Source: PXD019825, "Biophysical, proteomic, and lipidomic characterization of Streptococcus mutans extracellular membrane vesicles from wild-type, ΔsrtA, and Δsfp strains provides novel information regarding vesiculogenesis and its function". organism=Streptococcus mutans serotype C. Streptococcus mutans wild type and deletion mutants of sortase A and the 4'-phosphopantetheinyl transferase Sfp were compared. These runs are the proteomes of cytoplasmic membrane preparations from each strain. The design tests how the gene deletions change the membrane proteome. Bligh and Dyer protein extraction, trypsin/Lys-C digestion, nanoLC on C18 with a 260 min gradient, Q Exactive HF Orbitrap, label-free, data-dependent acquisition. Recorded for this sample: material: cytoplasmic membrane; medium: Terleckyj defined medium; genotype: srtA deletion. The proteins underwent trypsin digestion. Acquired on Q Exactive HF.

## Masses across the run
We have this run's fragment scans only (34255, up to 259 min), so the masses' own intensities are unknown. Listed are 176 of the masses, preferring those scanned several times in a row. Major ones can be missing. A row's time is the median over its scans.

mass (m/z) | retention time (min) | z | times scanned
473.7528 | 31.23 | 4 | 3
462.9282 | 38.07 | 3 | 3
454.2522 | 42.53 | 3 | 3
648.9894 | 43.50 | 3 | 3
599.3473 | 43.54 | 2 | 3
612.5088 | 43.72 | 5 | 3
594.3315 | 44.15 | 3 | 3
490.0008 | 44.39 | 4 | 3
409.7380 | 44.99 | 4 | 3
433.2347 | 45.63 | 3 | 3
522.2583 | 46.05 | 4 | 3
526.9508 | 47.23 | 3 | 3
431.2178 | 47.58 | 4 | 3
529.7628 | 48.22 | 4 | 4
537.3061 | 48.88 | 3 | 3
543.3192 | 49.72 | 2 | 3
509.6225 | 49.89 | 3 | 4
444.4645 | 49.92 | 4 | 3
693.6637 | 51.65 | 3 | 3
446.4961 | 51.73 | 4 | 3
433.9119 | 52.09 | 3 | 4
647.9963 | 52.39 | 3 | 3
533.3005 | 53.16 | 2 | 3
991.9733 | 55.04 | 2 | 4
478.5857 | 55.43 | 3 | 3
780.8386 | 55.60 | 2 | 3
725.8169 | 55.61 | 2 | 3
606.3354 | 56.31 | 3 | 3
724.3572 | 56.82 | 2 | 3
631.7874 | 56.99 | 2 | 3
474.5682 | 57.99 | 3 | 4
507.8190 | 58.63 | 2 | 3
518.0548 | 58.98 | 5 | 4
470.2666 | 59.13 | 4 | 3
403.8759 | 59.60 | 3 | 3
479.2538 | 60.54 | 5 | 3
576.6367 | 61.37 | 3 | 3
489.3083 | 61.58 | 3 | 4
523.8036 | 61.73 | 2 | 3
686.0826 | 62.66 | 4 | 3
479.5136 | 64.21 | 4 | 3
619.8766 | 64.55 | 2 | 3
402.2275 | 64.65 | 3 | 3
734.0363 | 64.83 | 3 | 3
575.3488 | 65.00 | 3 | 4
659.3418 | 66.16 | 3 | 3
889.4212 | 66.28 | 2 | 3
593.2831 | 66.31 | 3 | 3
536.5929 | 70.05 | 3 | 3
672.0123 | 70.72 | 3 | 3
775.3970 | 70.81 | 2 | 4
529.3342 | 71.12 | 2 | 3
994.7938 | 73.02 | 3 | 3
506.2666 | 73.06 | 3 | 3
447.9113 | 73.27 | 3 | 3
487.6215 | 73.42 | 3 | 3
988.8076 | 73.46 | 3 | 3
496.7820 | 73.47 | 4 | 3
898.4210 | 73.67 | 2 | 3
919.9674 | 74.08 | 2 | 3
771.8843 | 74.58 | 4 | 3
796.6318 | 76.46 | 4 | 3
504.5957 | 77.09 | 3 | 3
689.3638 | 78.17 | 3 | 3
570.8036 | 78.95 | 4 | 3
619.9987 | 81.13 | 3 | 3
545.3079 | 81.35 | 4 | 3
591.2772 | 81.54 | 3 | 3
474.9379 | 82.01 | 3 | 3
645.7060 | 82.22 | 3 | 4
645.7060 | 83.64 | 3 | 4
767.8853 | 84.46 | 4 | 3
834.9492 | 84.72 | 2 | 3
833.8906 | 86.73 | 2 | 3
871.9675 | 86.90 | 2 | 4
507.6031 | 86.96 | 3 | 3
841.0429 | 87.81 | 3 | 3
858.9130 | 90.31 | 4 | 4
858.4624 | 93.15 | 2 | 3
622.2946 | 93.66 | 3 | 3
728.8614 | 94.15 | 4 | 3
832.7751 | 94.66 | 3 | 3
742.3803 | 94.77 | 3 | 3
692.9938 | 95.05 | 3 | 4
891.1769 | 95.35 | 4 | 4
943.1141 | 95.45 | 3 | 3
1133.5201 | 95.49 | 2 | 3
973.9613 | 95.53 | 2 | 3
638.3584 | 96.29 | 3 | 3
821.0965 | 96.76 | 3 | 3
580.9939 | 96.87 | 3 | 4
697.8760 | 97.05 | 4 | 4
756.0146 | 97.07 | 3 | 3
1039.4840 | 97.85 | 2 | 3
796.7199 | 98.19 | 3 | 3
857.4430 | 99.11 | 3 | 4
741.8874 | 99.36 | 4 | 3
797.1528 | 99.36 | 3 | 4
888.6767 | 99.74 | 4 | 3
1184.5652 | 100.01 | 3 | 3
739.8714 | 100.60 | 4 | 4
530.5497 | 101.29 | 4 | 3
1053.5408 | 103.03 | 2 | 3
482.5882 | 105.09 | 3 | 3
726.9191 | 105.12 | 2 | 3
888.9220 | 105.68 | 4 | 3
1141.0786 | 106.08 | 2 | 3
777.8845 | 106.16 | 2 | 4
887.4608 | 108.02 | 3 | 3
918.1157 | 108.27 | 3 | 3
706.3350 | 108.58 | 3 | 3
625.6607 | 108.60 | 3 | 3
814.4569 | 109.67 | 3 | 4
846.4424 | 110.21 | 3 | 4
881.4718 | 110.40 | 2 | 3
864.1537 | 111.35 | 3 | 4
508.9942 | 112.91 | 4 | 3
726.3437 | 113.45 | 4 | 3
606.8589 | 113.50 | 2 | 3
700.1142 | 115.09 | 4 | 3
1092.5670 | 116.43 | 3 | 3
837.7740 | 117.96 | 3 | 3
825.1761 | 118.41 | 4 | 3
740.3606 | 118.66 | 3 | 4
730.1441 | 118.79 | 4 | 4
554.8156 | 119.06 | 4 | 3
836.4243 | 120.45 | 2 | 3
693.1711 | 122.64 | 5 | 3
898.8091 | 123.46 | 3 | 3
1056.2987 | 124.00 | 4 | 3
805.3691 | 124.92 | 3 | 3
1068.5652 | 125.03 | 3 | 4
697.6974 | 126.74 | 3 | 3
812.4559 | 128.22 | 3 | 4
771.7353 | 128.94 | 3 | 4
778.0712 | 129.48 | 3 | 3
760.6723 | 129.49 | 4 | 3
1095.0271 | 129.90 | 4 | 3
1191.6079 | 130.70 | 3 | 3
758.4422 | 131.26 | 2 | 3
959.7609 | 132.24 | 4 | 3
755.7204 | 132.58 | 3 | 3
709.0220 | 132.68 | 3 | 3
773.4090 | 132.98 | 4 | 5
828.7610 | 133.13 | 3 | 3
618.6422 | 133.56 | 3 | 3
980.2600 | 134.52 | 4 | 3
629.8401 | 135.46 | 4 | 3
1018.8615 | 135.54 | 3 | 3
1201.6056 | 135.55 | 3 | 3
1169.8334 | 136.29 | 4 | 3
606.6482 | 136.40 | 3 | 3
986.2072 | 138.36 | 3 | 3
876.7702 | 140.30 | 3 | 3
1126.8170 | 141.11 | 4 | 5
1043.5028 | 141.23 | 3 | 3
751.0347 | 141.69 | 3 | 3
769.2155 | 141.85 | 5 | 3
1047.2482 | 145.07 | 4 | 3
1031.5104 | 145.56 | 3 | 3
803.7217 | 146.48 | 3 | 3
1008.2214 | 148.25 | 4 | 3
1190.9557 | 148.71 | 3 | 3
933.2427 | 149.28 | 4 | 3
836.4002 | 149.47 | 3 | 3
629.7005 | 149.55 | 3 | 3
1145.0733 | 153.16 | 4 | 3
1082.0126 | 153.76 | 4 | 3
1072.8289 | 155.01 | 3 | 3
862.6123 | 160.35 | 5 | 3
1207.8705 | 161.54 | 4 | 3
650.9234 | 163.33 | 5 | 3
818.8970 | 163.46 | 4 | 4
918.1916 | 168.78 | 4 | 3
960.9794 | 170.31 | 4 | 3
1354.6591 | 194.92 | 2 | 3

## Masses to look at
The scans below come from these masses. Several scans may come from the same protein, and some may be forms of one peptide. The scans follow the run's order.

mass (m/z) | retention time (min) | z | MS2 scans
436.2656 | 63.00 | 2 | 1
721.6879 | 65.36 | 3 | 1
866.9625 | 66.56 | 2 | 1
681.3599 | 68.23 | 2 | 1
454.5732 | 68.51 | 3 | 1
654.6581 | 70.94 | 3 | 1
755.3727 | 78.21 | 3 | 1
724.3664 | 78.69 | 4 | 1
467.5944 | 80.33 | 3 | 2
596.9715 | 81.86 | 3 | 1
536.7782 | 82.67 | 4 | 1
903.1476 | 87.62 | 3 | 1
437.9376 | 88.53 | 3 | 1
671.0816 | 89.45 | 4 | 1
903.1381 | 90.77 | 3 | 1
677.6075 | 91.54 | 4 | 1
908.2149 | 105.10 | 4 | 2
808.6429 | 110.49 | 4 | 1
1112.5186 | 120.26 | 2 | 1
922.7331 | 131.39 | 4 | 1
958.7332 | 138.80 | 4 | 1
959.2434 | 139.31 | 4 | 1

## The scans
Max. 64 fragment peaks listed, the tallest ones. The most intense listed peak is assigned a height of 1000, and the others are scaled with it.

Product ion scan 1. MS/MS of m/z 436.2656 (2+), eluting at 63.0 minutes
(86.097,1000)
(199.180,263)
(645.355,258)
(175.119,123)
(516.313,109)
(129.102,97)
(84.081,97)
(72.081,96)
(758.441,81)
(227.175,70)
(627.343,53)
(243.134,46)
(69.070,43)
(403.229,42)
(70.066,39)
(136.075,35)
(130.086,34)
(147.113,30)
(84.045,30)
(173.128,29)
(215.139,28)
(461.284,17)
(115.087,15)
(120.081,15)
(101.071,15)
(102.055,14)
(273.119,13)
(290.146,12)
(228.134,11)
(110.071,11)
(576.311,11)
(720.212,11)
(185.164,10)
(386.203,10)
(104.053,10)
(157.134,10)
Best candidate: ILELLDR
ID confidence: high, 99%
Alternative assignments: nothing close
Interpreted peaks: 175.119 is y1 +R, 290.146 is y2 +D, 403.229 is y3 +L, 516.313 is y4 +L, 645.355 is y5 +E, 758.441 is y6 +L, 227.175 is b2 +IL, 273.119 is y2-NH3, 386.203 is y3-NH3, 627.343 is y5-H2O, 199.180 is a2, 215.139 is int LE-CO, 243.134 is int LE, 84.045 is imm E-H2O, 86.097 is imm L/I, 102.055 is imm E

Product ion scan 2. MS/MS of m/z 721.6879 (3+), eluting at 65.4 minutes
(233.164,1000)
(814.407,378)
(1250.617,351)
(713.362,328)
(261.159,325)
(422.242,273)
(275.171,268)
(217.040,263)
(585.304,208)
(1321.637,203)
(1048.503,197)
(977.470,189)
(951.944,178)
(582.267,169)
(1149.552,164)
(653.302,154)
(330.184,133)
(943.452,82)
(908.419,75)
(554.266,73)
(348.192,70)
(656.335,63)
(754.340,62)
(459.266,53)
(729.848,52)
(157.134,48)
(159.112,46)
Best candidate: LFSVNSGHATTAYTGAYFGAK
ID confidence: high, 99%
Alternative assignments: nothing close
Interpreted peaks: 275.171 is y3 +GAK, 422.242 is y4 +F, 585.304 is y5 +Y, 656.335 is y6 +A, 713.362 is y7 +G, 814.407 is y8 +T, 977.470 is y9 +Y, 1048.503 is y10 +A, 1149.552 is y11 +T, 1250.617 is y12 +T, 1321.637 is y13 +A, 729.848 is y14^2 +H, 908.419 is y18^2, 951.944 is y19^2 +S, 261.159 is b2 +LF, 348.192 is b3 +S, 943.452 is y19-NH3^2, 330.184 is b3-H2O, 233.164 is a2

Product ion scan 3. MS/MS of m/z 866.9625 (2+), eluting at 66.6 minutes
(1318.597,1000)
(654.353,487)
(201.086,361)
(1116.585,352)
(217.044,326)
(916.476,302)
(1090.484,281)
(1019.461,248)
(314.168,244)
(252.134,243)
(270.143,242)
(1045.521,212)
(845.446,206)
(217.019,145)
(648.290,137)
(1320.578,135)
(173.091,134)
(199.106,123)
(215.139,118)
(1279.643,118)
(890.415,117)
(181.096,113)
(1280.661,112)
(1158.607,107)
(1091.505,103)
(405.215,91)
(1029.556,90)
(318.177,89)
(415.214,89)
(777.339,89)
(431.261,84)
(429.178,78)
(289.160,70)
Best candidate: ALPTAYSIASAQQLNGK
ID confidence: fairly high, 90%
Alternative assignments: nothing close
Interpreted peaks: 318.177 is y3 +NGK, 431.261 is y4 +L, 845.446 is y8, 916.476 is y9 +A, 1029.556 is y10 +I, 1116.585 is y11 +S, 1279.643 is y12 +Y
Apparently also in the isolation window: AEITPMAEIETEENR/2 at m/z 866.91, with 201.086 is b2, 289.160 is y2, 314.168 is b3, 415.214 is b4, 648.290 is y5, 890.415 is y7, 1019.461 is y8, 1090.484 is y9

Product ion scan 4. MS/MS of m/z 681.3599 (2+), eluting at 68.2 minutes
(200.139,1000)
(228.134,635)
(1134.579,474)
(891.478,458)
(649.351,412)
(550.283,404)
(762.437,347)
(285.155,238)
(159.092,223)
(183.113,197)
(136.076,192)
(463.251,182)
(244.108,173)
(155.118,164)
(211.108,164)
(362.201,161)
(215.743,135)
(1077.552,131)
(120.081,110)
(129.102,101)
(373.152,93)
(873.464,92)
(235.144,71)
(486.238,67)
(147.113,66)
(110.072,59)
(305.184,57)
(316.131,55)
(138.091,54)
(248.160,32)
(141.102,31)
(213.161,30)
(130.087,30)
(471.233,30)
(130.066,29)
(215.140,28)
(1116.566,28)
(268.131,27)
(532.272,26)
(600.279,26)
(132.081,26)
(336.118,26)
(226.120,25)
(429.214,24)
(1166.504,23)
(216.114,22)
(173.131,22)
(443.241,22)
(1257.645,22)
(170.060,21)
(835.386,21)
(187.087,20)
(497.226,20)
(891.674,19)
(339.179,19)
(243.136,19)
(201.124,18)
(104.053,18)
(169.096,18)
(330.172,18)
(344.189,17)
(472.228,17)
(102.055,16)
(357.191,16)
Best candidate: NLGWEIVSTGGTK
ID confidence: high, 99%
Alternative assignments: nothing close
Interpreted peaks: 147.113 is y1 +K, 248.160 is y2 +T, 305.184 is y3 +G, 362.201 is y4 +G, 463.251 is y5 +T, 550.283 is y6 +S, 649.351 is y7 +V, 762.437 is y8 +I, 891.478 is y9 +E, 1077.552 is y10 +W, 1134.579 is y11 +G, 228.134 is b2 +NL, 285.155 is b3 +G, 471.233 is b4 +W, 600.279 is b5 +E, 129.102 is y1-H2O, 130.087 is y1-NH3, 344.189 is y4-H2O, 532.272 is y6-H2O, 873.464 is y9-H2O, 1116.566 is y11-H2O, 211.108 is b2-NH3, 268.131 is b3-NH3, 200.139 is a2, 443.241 is a4, 213.161 is int IV, 215.140 is int EI-CO, 216.114 is int GW-CO, 243.136 is int EI, 244.108 is int GW, 316.131 is int WE, 357.191 is int LGW, 373.152 is int GWE, 429.214 is int WEI, 486.238 is int LGWE, 102.055 is imm E, 159.092 is imm W

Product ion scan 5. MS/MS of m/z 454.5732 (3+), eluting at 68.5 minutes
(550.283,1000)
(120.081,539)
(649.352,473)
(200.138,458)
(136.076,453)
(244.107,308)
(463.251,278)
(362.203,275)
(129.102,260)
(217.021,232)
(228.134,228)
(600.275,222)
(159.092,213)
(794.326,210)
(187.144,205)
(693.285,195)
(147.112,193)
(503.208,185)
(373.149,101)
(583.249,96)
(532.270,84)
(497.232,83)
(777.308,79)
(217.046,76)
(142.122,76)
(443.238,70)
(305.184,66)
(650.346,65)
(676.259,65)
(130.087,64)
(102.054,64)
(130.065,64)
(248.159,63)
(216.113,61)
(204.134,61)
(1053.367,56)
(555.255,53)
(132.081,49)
The same neutral mass as scan 4, at another charge and at about the same time. The peaks in common include that scan's b5, y1, y2, y3, y4, y5, y6 and y7.
Best candidate: NLGWEIVSTGGTK
ID confidence: high, 99%
Alternative assignments: nothing close
Interpreted peaks: 147.112 is y1 +K, 248.159 is y2 +T, 305.184 is y3 +G, 362.203 is y4 +G, 463.251 is y5 +T, 550.283 is y6 +S, 649.352 is y7 +V, 228.134 is b2 +NL, 600.275 is b5 +GWE, 129.102 is y1-H2O, 130.087 is y1-NH3, 532.270 is y6-H2O, 583.249 is b5-NH3, 200.138 is a2, 216.113 is int GW-CO, 244.107 is int GW, 373.149 is int GWE, 102.054 is imm E, 159.092 is imm W

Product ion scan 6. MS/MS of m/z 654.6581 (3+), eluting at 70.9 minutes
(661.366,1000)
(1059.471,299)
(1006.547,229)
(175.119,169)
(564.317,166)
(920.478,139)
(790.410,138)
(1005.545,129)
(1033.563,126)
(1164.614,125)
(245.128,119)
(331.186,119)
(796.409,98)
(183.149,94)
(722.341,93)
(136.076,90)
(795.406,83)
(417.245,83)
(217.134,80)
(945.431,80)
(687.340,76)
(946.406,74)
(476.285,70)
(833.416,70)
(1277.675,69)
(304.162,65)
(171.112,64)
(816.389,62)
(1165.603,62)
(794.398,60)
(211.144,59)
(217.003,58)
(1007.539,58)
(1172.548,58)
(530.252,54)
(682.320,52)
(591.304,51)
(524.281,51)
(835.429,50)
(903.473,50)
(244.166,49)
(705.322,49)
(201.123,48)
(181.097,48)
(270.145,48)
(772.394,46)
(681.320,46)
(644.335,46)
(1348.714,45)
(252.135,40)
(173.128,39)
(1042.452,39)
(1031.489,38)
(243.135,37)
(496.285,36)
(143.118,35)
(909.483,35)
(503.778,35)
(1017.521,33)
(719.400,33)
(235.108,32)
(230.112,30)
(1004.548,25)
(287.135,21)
Best candidate: LSSVHYEENLEPFIER
ID confidence: high, 99%
Alternative assignments: nothing close
Interpreted peaks: 175.119 is y1 +R, 304.162 is y2 +E, 417.245 is y3 +I, 564.317 is y4 +F, 661.366 is y5 +P, 331.186 is y5^2, 790.410 is y6 +E, 1017.521 is y8 +NL, 201.123 is b2 +LS, 524.281 is b5 +SVH, 687.340 is b6 +Y, 816.389 is b7 +E, 945.431 is b8 +E, 1059.471 is b9 +N, 1172.548 is b10 +L, 287.135 is y2-NH3, 644.335 is y5-NH3, 772.394 is y6-H2O, 270.145 is b3-H2O, 1042.452 is b9-NH3, 173.128 is a2, 496.285 is a5, 217.134 is int PF-CO, 243.135 is int LE, 245.128 is int PF, 136.076 is imm Y
Apparently also in the isolation window: KYTQSNIPTAYALMLSNKDSITR/4 at m/z 654.59, with 476.285 is y4, 719.400 is y6, 722.341 is b6, 835.429 is b7, 920.478 is y8, 1033.563 is y9

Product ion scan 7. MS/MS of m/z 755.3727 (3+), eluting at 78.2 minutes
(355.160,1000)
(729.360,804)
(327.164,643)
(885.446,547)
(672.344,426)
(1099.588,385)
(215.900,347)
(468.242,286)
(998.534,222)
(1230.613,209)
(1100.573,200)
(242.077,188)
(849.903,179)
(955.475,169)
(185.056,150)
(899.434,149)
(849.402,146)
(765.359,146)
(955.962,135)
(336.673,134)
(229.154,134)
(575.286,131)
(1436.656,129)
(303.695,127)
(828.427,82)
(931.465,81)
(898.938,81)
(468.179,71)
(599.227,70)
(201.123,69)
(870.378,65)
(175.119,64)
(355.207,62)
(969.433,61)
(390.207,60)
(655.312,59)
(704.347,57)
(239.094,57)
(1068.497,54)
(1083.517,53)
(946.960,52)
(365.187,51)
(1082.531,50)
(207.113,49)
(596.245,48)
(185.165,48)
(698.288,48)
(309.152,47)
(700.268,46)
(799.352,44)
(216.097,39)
Best candidate: SN(-nh3)GIIVTNDHMTLGVGPGQTNR
ID confidence: medium, 70%
Alternative assignments: nothing close
Interpreted peaks: 175.119 is y1 +R, 390.207 is y3 +TN, 575.286 is y5 +GQ, 672.344 is y6 +P, 336.673 is y6^2, 729.360 is y7 +G, 365.187 is y7^2, 828.427 is y8 +V, 885.446 is y9 +G, 998.534 is y10 +L, 1099.588 is y11 +T, 1230.613 is y12 +M, 849.402 is y16^2, 898.938 is y17^2 +V, 955.475 is y18^2 +I, 185.056 is b2 +SN(-nh3), 242.077 is b3 +G, 355.160 is b4 +I, 468.242 is b5 +I, 1436.656 is b14, 655.312 is y6-NH3, 946.960 is y18-NH3^2, 327.164 is a4, 201.123 is int VT, 216.097 is int TN, 468.179 is int TNDH, 849.903 is y16^2 M+1, 899.434 is y17^2 M+1

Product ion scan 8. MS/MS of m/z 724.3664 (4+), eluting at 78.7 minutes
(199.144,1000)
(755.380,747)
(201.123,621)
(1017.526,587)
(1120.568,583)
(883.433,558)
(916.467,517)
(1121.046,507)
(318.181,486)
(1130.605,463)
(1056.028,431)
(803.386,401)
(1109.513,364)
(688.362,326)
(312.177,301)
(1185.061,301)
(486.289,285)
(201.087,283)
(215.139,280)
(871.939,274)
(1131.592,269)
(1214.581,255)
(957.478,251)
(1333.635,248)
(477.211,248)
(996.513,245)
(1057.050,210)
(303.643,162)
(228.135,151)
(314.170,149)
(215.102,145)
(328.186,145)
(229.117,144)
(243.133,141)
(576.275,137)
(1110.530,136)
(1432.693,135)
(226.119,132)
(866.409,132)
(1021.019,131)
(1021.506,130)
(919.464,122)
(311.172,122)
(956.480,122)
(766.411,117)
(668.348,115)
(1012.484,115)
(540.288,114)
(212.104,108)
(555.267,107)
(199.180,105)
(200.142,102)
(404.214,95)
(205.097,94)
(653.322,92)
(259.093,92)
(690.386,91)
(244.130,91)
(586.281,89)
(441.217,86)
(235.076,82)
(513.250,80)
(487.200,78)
Best candidate: VVVDLEEAQTERPTISMIQSQVEHR
ID confidence: fairly high, 90%
Alternative assignments: nothing close
Interpreted peaks: 312.177 is y2 +HR, 441.217 is y3 +E, 540.288 is y4 +V, 668.348 is y5 +Q, 755.380 is y6 +S, 883.433 is y7 +Q, 996.513 is y8 +I, 1214.581 is y10 +SM, 956.480 is y16^2, 1056.028 is y18^2 +AQ, 1120.568 is y19^2 +E, 1185.061 is y20^2 +E, 866.409 is y22^3 +DL, 199.144 is b2 +VV, 212.104 is y3-H2O^2, 1110.530 is y9-NH3, 555.267 is y9-H2O^2, 766.411 is b7-H2O, 314.170 is int VVD, 328.186 is int VDL, 487.200 is int DLEE
Apparently also in the isolation window: FGILTLDGQVQEK/2 at m/z 724.39, with 205.097 is b2, 318.181 is b3, 404.214 is y3, 688.362 is y6, 803.386 is y7, 916.467 is y8, 1130.605 is y10

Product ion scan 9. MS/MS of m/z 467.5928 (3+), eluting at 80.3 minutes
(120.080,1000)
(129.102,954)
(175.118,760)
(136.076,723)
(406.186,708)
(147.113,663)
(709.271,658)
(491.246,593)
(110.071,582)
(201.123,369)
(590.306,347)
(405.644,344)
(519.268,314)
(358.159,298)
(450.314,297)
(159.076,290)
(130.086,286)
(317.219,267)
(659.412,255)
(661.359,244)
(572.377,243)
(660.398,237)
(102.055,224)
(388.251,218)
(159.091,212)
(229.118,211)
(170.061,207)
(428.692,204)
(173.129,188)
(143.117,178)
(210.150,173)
Best candidate: LDEIINLVSQEK
ID confidence: fairly high, 90%
Alternative assignments: nothing close
Interpreted peaks: 147.113 is y1 +K, 491.246 is y4 +SQE, 590.306 is y5 +V, 229.118 is b2 +LD, 358.159 is b3 +E, 129.102 is y1-H2O, 130.086 is y1-NH3, 201.123 is a2, 102.055 is imm E

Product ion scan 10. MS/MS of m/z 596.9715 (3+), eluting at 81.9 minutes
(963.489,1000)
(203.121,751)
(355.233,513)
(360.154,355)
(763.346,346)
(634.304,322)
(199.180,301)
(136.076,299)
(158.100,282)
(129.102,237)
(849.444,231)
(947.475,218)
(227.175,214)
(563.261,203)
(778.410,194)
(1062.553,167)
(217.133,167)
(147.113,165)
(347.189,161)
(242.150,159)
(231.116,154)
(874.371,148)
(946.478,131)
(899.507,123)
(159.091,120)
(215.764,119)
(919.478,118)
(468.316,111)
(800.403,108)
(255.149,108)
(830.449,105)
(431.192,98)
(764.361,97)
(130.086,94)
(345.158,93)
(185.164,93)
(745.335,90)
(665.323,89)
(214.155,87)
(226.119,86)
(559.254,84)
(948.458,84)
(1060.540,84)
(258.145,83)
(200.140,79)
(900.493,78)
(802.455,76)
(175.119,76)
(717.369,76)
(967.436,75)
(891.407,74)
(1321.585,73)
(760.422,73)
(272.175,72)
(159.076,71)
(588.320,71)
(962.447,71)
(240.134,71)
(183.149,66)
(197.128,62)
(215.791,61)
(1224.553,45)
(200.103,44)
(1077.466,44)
Best candidate: ILQLPFDAQEASEAEK
ID confidence: high, 99%
Alternative assignments: nothing close
Interpreted peaks: 147.113 is y1 +K, 347.189 is y3 +AE, 563.261 is y5 +SE, 634.304 is y6 +A, 763.346 is y7 +E, 891.407 is y8 +Q, 962.447 is y9 +A, 1077.466 is y10 +D, 1224.553 is y11 +F, 1321.585 is y12 +P, 227.175 is b2 +IL, 355.233 is b3 +Q, 468.316 is b4 +L, 129.102 is y1-H2O, 130.086 is y1-NH3, 258.145 is y2-H2O, 745.335 is y7-H2O, 874.371 is y8-NH3, 199.180 is a2, 360.154 is int PFD, 431.192 is int PFDA, 559.254 is int PFDAQ

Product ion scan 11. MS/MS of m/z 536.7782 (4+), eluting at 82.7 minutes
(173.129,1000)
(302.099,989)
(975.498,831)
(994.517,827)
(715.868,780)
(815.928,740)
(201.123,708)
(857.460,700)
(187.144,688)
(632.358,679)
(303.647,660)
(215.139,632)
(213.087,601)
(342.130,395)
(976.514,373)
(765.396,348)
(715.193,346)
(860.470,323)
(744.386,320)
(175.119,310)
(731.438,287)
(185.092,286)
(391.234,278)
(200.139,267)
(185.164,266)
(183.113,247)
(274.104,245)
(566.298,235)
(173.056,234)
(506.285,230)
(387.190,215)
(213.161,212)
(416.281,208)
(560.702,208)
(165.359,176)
Best candidate: no confident match

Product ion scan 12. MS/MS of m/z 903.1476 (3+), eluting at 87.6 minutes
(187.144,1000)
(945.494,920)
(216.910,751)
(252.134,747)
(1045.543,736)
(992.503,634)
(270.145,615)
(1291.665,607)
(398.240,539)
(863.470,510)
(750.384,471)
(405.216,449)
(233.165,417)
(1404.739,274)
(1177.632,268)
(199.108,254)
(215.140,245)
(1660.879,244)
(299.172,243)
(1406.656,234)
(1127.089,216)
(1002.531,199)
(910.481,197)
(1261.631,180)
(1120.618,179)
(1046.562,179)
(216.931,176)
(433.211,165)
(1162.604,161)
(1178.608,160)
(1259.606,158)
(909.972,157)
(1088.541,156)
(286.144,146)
Best candidate: ALPTAYSIASAQQLNGKELSFNNIR with an M+1 precursor
ID confidence: high, 99%
Alternative assignments: nothing close
Interpreted peaks: 750.384 is y6, 863.470 is y7 +L, 992.503 is y8 +E, 1120.618 is y9 +K, 1177.632 is y10 +G, 1291.665 is y11 +N, 1404.739 is y12 +L, 1660.879 is y14 +QQ, 909.972 is y16^2 +SA, 945.494 is y17^2 +A, 1045.543 is y19^2 +SI, 1127.089 is y20^2 +Y, 1162.604 is y21^2 +A, 1261.631 is y23^2 +PT, 1046.562 is b11, 199.108 is int PT, 252.134 is int PTA-H2O, 270.145 is int PTA, 910.481 is y16^2 M+1

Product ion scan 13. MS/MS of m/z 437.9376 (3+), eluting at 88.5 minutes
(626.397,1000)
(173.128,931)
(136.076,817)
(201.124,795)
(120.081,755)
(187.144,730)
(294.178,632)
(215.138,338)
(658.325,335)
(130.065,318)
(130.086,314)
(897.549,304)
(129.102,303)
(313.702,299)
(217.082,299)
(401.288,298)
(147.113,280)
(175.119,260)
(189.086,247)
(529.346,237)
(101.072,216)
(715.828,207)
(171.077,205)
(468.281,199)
Best candidate: TVTLASLPQIIR
ID confidence: high, 99%
Alternative assignments: nothing close
Interpreted peaks: 175.119 is y1 +R, 401.288 is y3 +II, 529.346 is y4 +Q, 626.397 is y5 +P, 313.702 is y5^2, 897.549 is y8 +ASL, 201.124 is b2 +TV, 468.281 is b5-H2O, 173.128 is a2, 187.144 is int TL-CO, 215.138 is int TL, 101.072 is imm Q

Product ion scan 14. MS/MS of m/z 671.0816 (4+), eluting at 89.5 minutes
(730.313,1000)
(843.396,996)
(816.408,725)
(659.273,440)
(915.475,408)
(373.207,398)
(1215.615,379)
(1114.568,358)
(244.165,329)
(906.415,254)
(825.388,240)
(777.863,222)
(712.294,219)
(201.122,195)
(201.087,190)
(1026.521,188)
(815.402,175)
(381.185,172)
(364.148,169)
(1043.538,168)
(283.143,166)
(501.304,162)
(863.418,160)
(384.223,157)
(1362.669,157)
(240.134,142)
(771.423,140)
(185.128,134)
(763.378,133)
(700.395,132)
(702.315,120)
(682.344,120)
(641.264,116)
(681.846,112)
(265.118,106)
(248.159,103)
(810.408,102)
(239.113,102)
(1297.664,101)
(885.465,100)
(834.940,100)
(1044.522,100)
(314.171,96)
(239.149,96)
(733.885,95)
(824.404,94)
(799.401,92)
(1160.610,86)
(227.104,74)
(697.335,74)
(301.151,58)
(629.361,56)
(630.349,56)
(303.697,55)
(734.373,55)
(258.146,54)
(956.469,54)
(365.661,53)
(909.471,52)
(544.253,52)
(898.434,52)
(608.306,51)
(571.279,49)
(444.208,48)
Best candidate: HTAAYDALIAEYFTAQVGEEKPEK
ID confidence: high, 99%
Alternative assignments: nothing close
Interpreted peaks: 373.207 is y3 +PEK, 501.304 is y4 +K, 630.349 is y5 +E, 816.408 is y7 +GE, 915.475 is y8 +V, 1043.538 is y9 +Q, 1114.568 is y10 +A, 1215.615 is y11 +T, 608.306 is y11^2, 1362.669 is y12 +F, 681.846 is y12^2, 763.378 is y13^2 +Y, 863.418 is y15^2 +AE, 239.113 is b2 +HT, 381.185 is b4 +AA, 544.253 is b5 +Y, 659.273 is b6 +D, 730.313 is b7 +A, 365.661 is b7^2, 843.396 is b8 +L, 956.469 is b9 +I, 258.146 is y2-H2O, 1026.521 is y9-NH3, 641.264 is b6-H2O, 712.294 is b7-H2O, 825.388 is b8-H2O, 702.315 is a7, 815.402 is a8, 185.128 is int AL, 201.087 is int AE, 227.104 is int PE, 301.151 is int TAQ, 314.171 is int IAE, 364.148 is int AEY, 444.208 is int GEEK, 682.344 is y12^2 M+1

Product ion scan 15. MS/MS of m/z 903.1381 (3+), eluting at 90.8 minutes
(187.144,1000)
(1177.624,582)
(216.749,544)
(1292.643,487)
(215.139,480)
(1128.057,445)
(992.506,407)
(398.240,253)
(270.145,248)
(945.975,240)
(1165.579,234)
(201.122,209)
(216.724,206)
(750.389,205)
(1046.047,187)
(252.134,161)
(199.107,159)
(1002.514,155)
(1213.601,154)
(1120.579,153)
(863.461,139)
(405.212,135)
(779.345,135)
Best candidate: ALPTAYSIASAQQLN(deam)GKELSFNNIR
ID confidence: fairly high, 90%
Alternative assignments: nothing close
Interpreted peaks: 750.389 is y6, 863.461 is y7 +L, 992.506 is y8 +E, 1120.579 is y9 +K, 1177.624 is y10 +G, 1292.643 is y11 +N(deam), 945.975 is y17^2, 1002.514 is y18^2 +I, 1046.047 is y19^2 +S, 1213.601 is y22^2 +TAY

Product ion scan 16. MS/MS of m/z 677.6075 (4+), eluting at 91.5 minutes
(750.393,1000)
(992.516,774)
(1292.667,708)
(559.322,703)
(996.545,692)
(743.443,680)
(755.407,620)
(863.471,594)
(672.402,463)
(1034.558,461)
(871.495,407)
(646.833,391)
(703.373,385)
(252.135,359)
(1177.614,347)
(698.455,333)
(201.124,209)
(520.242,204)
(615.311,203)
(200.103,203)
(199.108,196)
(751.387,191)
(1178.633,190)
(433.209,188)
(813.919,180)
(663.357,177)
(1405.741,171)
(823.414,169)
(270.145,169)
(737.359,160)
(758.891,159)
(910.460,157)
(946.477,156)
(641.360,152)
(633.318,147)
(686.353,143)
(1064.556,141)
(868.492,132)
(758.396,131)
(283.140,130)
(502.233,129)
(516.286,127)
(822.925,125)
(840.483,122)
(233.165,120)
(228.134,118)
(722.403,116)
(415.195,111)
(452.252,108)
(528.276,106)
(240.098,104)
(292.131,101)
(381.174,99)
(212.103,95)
The same neutral mass as scan 15, in a different charge state. The peaks in common include scan 15's y6, y7, y8 and y11.
Best candidate: ALPTAYSIASAQQLN(deam)GKELSFNNIR
ID confidence: fairly high, 90%
Alternative assignments: nothing close
Interpreted peaks: 516.286 is y4, 663.357 is y5 +F, 750.393 is y6 +S, 863.471 is y7 +L, 992.516 is y8 +E, 1292.667 is y11 +N(deam)GK, 646.833 is y11^2, 1405.741 is y12 +L, 703.373 is y12^2, 910.460 is y16^2, 758.396 is y13-H2O^2, 758.891 is y13-NH3^2, 822.925 is y14-NH3^2, 686.353 is b7-H2O, 252.135 is int PTA-H2O, 270.145 is int PTA, 415.195 is int SAQQ, 433.209 is int PTAY, 520.242 is int PTAYS

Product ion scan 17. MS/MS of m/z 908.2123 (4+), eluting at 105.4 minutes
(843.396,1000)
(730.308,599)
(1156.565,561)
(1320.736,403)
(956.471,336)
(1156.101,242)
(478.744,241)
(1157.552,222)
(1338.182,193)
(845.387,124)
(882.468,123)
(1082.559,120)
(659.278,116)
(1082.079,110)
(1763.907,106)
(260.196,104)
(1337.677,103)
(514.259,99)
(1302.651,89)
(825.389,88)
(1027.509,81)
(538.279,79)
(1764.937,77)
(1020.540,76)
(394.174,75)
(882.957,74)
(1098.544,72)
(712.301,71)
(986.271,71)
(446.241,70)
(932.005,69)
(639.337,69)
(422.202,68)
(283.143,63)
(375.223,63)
Relative to scan 14, this peptide measures about 948.52 Da heavier. Shared peaks include that scan's b6, b7, b8 and b9. Moved by the same mass, divided by the ion's charge: scan 14's y11^2 to 1082.559 (y19^2 here), y12^2 to 1156.101 (y20^2 here), y15^2 to 1337.677 (y23^2 here).
Best candidate: HTAAYDALIAEYFTAQ(deam)VGEEKPEKLTLTYDLK
ID confidence: medium, 75%
Alternative assignments: HTAAYDALIAEYFTAQVGEEKPEKLTLTYDLK with an M+1 precursor, very low, 10%
Deamidation and a 13C precursor both add about 1 Da.
Interpreted peaks for the leading candidate: 260.196 is y2 +LK, 375.223 is y3 +D, 538.279 is y4 +Y, 639.337 is y5 +T, 1320.736 is y11, 1763.907 is y15, 882.468 is y15^2, 932.005 is y16^2 +V, 1082.559 is y19^2 +TAQ(deam), 1156.101 is y20^2 +F, 1337.677 is y23^2 +AEY, 659.278 is b6, 730.308 is b7 +A, 843.396 is b8 +L, 422.202 is b8^2, 956.471 is b9 +I, 478.744 is b9^2, 1027.509 is b10 +A, 514.259 is b10^2, 1156.565 is b11 +E, 712.301 is b7-H2O, 825.389 is b8-H2O, 1338.182 is y23^2 M+1

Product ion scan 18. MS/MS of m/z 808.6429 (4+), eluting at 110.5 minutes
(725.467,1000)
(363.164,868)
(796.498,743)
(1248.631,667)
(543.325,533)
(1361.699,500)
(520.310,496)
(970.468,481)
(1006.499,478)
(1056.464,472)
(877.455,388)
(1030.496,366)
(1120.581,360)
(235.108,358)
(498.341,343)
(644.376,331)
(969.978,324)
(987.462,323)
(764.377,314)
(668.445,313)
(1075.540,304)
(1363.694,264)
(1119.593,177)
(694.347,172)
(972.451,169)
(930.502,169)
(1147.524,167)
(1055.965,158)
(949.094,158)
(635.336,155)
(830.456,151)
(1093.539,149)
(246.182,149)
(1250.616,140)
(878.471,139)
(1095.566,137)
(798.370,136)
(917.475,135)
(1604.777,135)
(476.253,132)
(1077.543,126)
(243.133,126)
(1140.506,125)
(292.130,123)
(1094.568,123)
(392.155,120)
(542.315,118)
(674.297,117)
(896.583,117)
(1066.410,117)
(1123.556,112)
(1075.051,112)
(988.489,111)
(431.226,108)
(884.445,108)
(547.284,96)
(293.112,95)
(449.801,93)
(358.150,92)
Best candidate: unknown

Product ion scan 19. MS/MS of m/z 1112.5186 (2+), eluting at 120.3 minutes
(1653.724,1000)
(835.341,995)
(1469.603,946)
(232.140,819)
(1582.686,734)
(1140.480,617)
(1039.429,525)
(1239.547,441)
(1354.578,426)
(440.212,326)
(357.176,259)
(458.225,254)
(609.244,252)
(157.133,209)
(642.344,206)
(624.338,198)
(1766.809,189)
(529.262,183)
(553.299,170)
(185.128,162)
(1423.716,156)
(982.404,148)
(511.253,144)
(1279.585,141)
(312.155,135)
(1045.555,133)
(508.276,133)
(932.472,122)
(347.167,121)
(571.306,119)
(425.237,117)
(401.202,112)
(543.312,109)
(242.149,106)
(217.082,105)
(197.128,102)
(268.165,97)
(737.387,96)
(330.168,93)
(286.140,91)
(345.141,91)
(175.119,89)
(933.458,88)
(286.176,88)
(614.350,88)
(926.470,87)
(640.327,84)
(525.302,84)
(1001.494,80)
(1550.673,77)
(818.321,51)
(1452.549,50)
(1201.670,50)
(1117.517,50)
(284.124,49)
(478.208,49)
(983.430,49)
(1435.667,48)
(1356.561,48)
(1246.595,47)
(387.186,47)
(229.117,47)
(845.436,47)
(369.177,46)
Best candidate: AGIDTIAIDDVTGFPEMMDGR
ID confidence: high, 99%
Alternative assignments: nothing close
Interpreted peaks: 175.119 is y1 +R, 232.140 is y2 +G, 347.167 is y3 +D, 478.208 is y4 +M, 609.244 is y5 +M, 835.341 is y7 +PE, 982.404 is y8 +F, 1039.429 is y9 +G, 1140.480 is y10 +T, 1239.547 is y11 +V, 1354.578 is y12 +D, 1469.603 is y13 +D, 1582.686 is y14 +I, 1653.724 is y15 +A, 1766.809 is y16 +I, 242.149 is b3 +AGI, 357.176 is b4 +D, 458.225 is b5 +T, 571.306 is b6 +I, 642.344 is b7 +A, 818.321 is y7-NH3, 983.430 is y18-NH3^2, 440.212 is b5-H2O, 553.299 is b6-H2O, 624.338 is b7-H2O, 543.312 is a6, 614.350 is a7, 157.133 is int IA-CO, 185.128 is int IA, 217.082 is int DT, 229.117 is int ID, 268.165 is int TIA-H2O, 286.140 is int GID, 286.176 is int TIA, 312.155 is int IDT-H2O, 330.168 is int IDT, 387.186 is int GIDT, 401.202 is int DTIA

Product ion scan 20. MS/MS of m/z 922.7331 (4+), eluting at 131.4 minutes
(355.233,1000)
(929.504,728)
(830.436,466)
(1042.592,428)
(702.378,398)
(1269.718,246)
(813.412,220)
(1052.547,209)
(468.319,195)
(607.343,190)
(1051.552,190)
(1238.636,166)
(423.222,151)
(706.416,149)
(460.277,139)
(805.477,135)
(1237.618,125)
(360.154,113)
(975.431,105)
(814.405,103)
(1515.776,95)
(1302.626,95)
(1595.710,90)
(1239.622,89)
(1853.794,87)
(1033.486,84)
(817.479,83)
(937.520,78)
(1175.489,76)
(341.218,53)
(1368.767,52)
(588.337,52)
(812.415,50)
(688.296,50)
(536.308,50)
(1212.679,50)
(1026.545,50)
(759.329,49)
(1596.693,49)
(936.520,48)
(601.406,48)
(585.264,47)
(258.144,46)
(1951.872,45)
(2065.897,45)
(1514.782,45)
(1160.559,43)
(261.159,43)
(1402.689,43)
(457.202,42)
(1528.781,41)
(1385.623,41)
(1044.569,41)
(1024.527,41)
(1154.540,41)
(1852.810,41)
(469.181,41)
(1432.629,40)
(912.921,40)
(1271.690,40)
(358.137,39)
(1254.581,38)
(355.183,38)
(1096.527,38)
Best candidate: ILQLPFDAQEASEAEKEYTGVVGGLLVQNQDVVK
ID confidence: fairly high, 90%
Alternative assignments: nothing close
Interpreted peaks: 460.277 is y4, 588.337 is y5 +Q, 702.378 is y6 +N, 830.436 is y7 +Q, 929.504 is y8 +V, 1042.592 is y9 +L, 1212.679 is y11 +GL, 1269.718 is y12 +G, 1368.767 is y13 +V, 355.233 is b3 +ILQ, 468.319 is b4 +L, 1160.559 is b21^2, 812.415 is y7-H2O, 813.412 is y7-NH3, 258.144 is int EK, 341.218 is int LVQ, 358.137 is int NQD, 360.154 is int PFD, 457.202 is int NQDV, 688.296 is int PFDAQE
Apparently also in the isolation window: VKFLLDTPQQDGGQWDMVVALFEK/3 at m/z 922.14, with 423.222 is y3, 536.308 is y4, 601.406 is b5, 607.343 is y5, 706.416 is y6, 805.477 is y7, 817.479 is b7, 936.520 is y8, 1051.552 is y9

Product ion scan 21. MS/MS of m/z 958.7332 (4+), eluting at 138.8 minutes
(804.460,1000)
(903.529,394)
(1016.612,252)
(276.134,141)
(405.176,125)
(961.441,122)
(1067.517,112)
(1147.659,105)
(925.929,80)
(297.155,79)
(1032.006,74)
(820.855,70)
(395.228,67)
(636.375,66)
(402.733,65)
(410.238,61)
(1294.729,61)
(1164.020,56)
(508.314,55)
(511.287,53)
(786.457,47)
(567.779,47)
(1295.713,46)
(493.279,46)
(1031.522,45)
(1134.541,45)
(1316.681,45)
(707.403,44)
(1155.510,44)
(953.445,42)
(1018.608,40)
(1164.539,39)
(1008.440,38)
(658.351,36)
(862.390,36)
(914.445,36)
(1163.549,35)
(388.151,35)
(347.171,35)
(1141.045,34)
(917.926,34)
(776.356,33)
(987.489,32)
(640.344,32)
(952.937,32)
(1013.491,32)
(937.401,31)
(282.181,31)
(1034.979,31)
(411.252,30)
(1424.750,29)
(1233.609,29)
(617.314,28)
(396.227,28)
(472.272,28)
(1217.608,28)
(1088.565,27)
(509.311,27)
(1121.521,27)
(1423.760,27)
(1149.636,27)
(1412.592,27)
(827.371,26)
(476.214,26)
Best candidate: not identified

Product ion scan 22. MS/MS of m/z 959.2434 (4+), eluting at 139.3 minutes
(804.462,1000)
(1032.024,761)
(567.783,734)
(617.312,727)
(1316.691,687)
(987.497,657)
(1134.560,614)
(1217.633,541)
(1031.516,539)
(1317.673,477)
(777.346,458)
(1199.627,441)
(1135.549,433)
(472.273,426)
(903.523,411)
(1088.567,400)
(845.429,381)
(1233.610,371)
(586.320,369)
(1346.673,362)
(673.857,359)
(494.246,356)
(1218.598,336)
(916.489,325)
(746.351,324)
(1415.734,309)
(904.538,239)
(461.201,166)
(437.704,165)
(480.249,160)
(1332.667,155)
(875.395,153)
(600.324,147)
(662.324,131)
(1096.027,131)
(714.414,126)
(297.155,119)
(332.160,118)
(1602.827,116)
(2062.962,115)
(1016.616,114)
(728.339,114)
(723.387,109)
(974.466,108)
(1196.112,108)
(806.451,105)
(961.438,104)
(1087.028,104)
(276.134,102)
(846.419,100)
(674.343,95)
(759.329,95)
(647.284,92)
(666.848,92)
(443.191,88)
Best candidate: IVPAQVHEDPLFVVVEPFSEWVVETAAMKNPDLK
ID confidence: fairly high, 90%
Alternative assignments: nothing close
Interpreted peaks: 472.273 is y4, 586.320 is y5 +N, 714.414 is y6 +K, 916.489 is y8 +AM, 1088.567 is y10 +TA, 1217.633 is y11 +E, 1316.691 is y12 +V, 1415.734 is y13 +V, 1031.516 is y18^2, 1096.027 is y19^2 +E, 987.497 is y26^3, 1199.627 is b11, 600.324 is b11^2, 673.857 is b12^2 +F, 723.387 is b13^2 +V, 974.466 is y17-NH3^2, 1087.028 is y19-H2O^2, 297.155 is int PAQ, 332.160 is int PFS, 461.201 is int EPFS, 647.284 is int PFSEW, 662.324 is int PAQVHE, 746.351 is int PFSEWV, 1032.024 is y18^2 M+1

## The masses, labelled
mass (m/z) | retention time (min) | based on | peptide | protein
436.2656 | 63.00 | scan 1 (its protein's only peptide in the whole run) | ILELLDR | sppR (rests on one peptide)
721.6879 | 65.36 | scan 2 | LFSVNSGHATTAYTGAYFGAK | mtlD
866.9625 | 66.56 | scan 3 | ALPTAYSIASAQQLNGK | purH
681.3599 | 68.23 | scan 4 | NLGWEIVSTGGTK | purH
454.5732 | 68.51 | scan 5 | NLGWEIVSTGGTK | purH
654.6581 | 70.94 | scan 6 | LSSVHYEENLEPFIER | mtlD
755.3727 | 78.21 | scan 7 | SN(-nh3)GIIVTNDHMTLGVGPGQTNR (uncertain) | purH, if the peptide is right
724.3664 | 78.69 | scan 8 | VVVDLEEAQTERPTISMIQSQVEHR | ATP-cone domain-containing protein (A0AAX1K463)
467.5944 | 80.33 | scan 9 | LDEIINLVSQEK | Lactose phosphotransferase system repressor (A0AAX1K0S1)
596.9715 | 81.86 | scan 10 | ILQLPFDAQEASEAEK | purH
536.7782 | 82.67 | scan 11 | not assigned | -
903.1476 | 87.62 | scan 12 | ALPTAYSIASAQQLNGKELSFNNIR with an M+1 precursor | purH
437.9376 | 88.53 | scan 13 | TVTLASLPQIIR | Polysaccharide deacetylase (A0AAX1K139)
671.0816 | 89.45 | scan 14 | HTAAYDALIAEYFTAQVGEEKPEK | purH
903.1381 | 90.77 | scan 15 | ALPTAYSIASAQQLN(deam)GKELSFNNIR | purH
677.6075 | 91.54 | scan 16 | ALPTAYSIASAQQLN(deam)GKELSFNNIR | purH
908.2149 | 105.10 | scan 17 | HTAAYDALIAEYFTAQ(deam)VGEEKPEKLTLTYDLK (uncertain) | purH
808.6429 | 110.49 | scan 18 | not assigned | -
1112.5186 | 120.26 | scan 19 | AGIDTIAIDDVTGFPEMMDGR | purH
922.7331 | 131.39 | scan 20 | ILQLPFDAQEASEAEKEYTGVVGGLLVQNQDVVK | purH
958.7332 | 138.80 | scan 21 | not assigned | -
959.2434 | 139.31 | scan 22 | IVPAQVHEDPLFVVVEPFSEWVVETAAMKNPDLK | mtlD

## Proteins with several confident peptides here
- Scans 2, 6 and 22: 3 peptides of Mannitol-1-phosphate 5-dehydrogenase (mtlD, Q02418). These scans cover residues 163-212 and 214-234 of its 382 residues.
- Scans 3, 4, 5, 10, 12, 14, 15, 16, 17, 19 and 20: 8 peptides of Bifunctional purine biosynthesis protein PurH (purH, Q8DWK8). These scans cover residues 24-36, 42-62, 178-209, 228-252 and 351-384 of its 515 residues. Scan 7 may belong here too.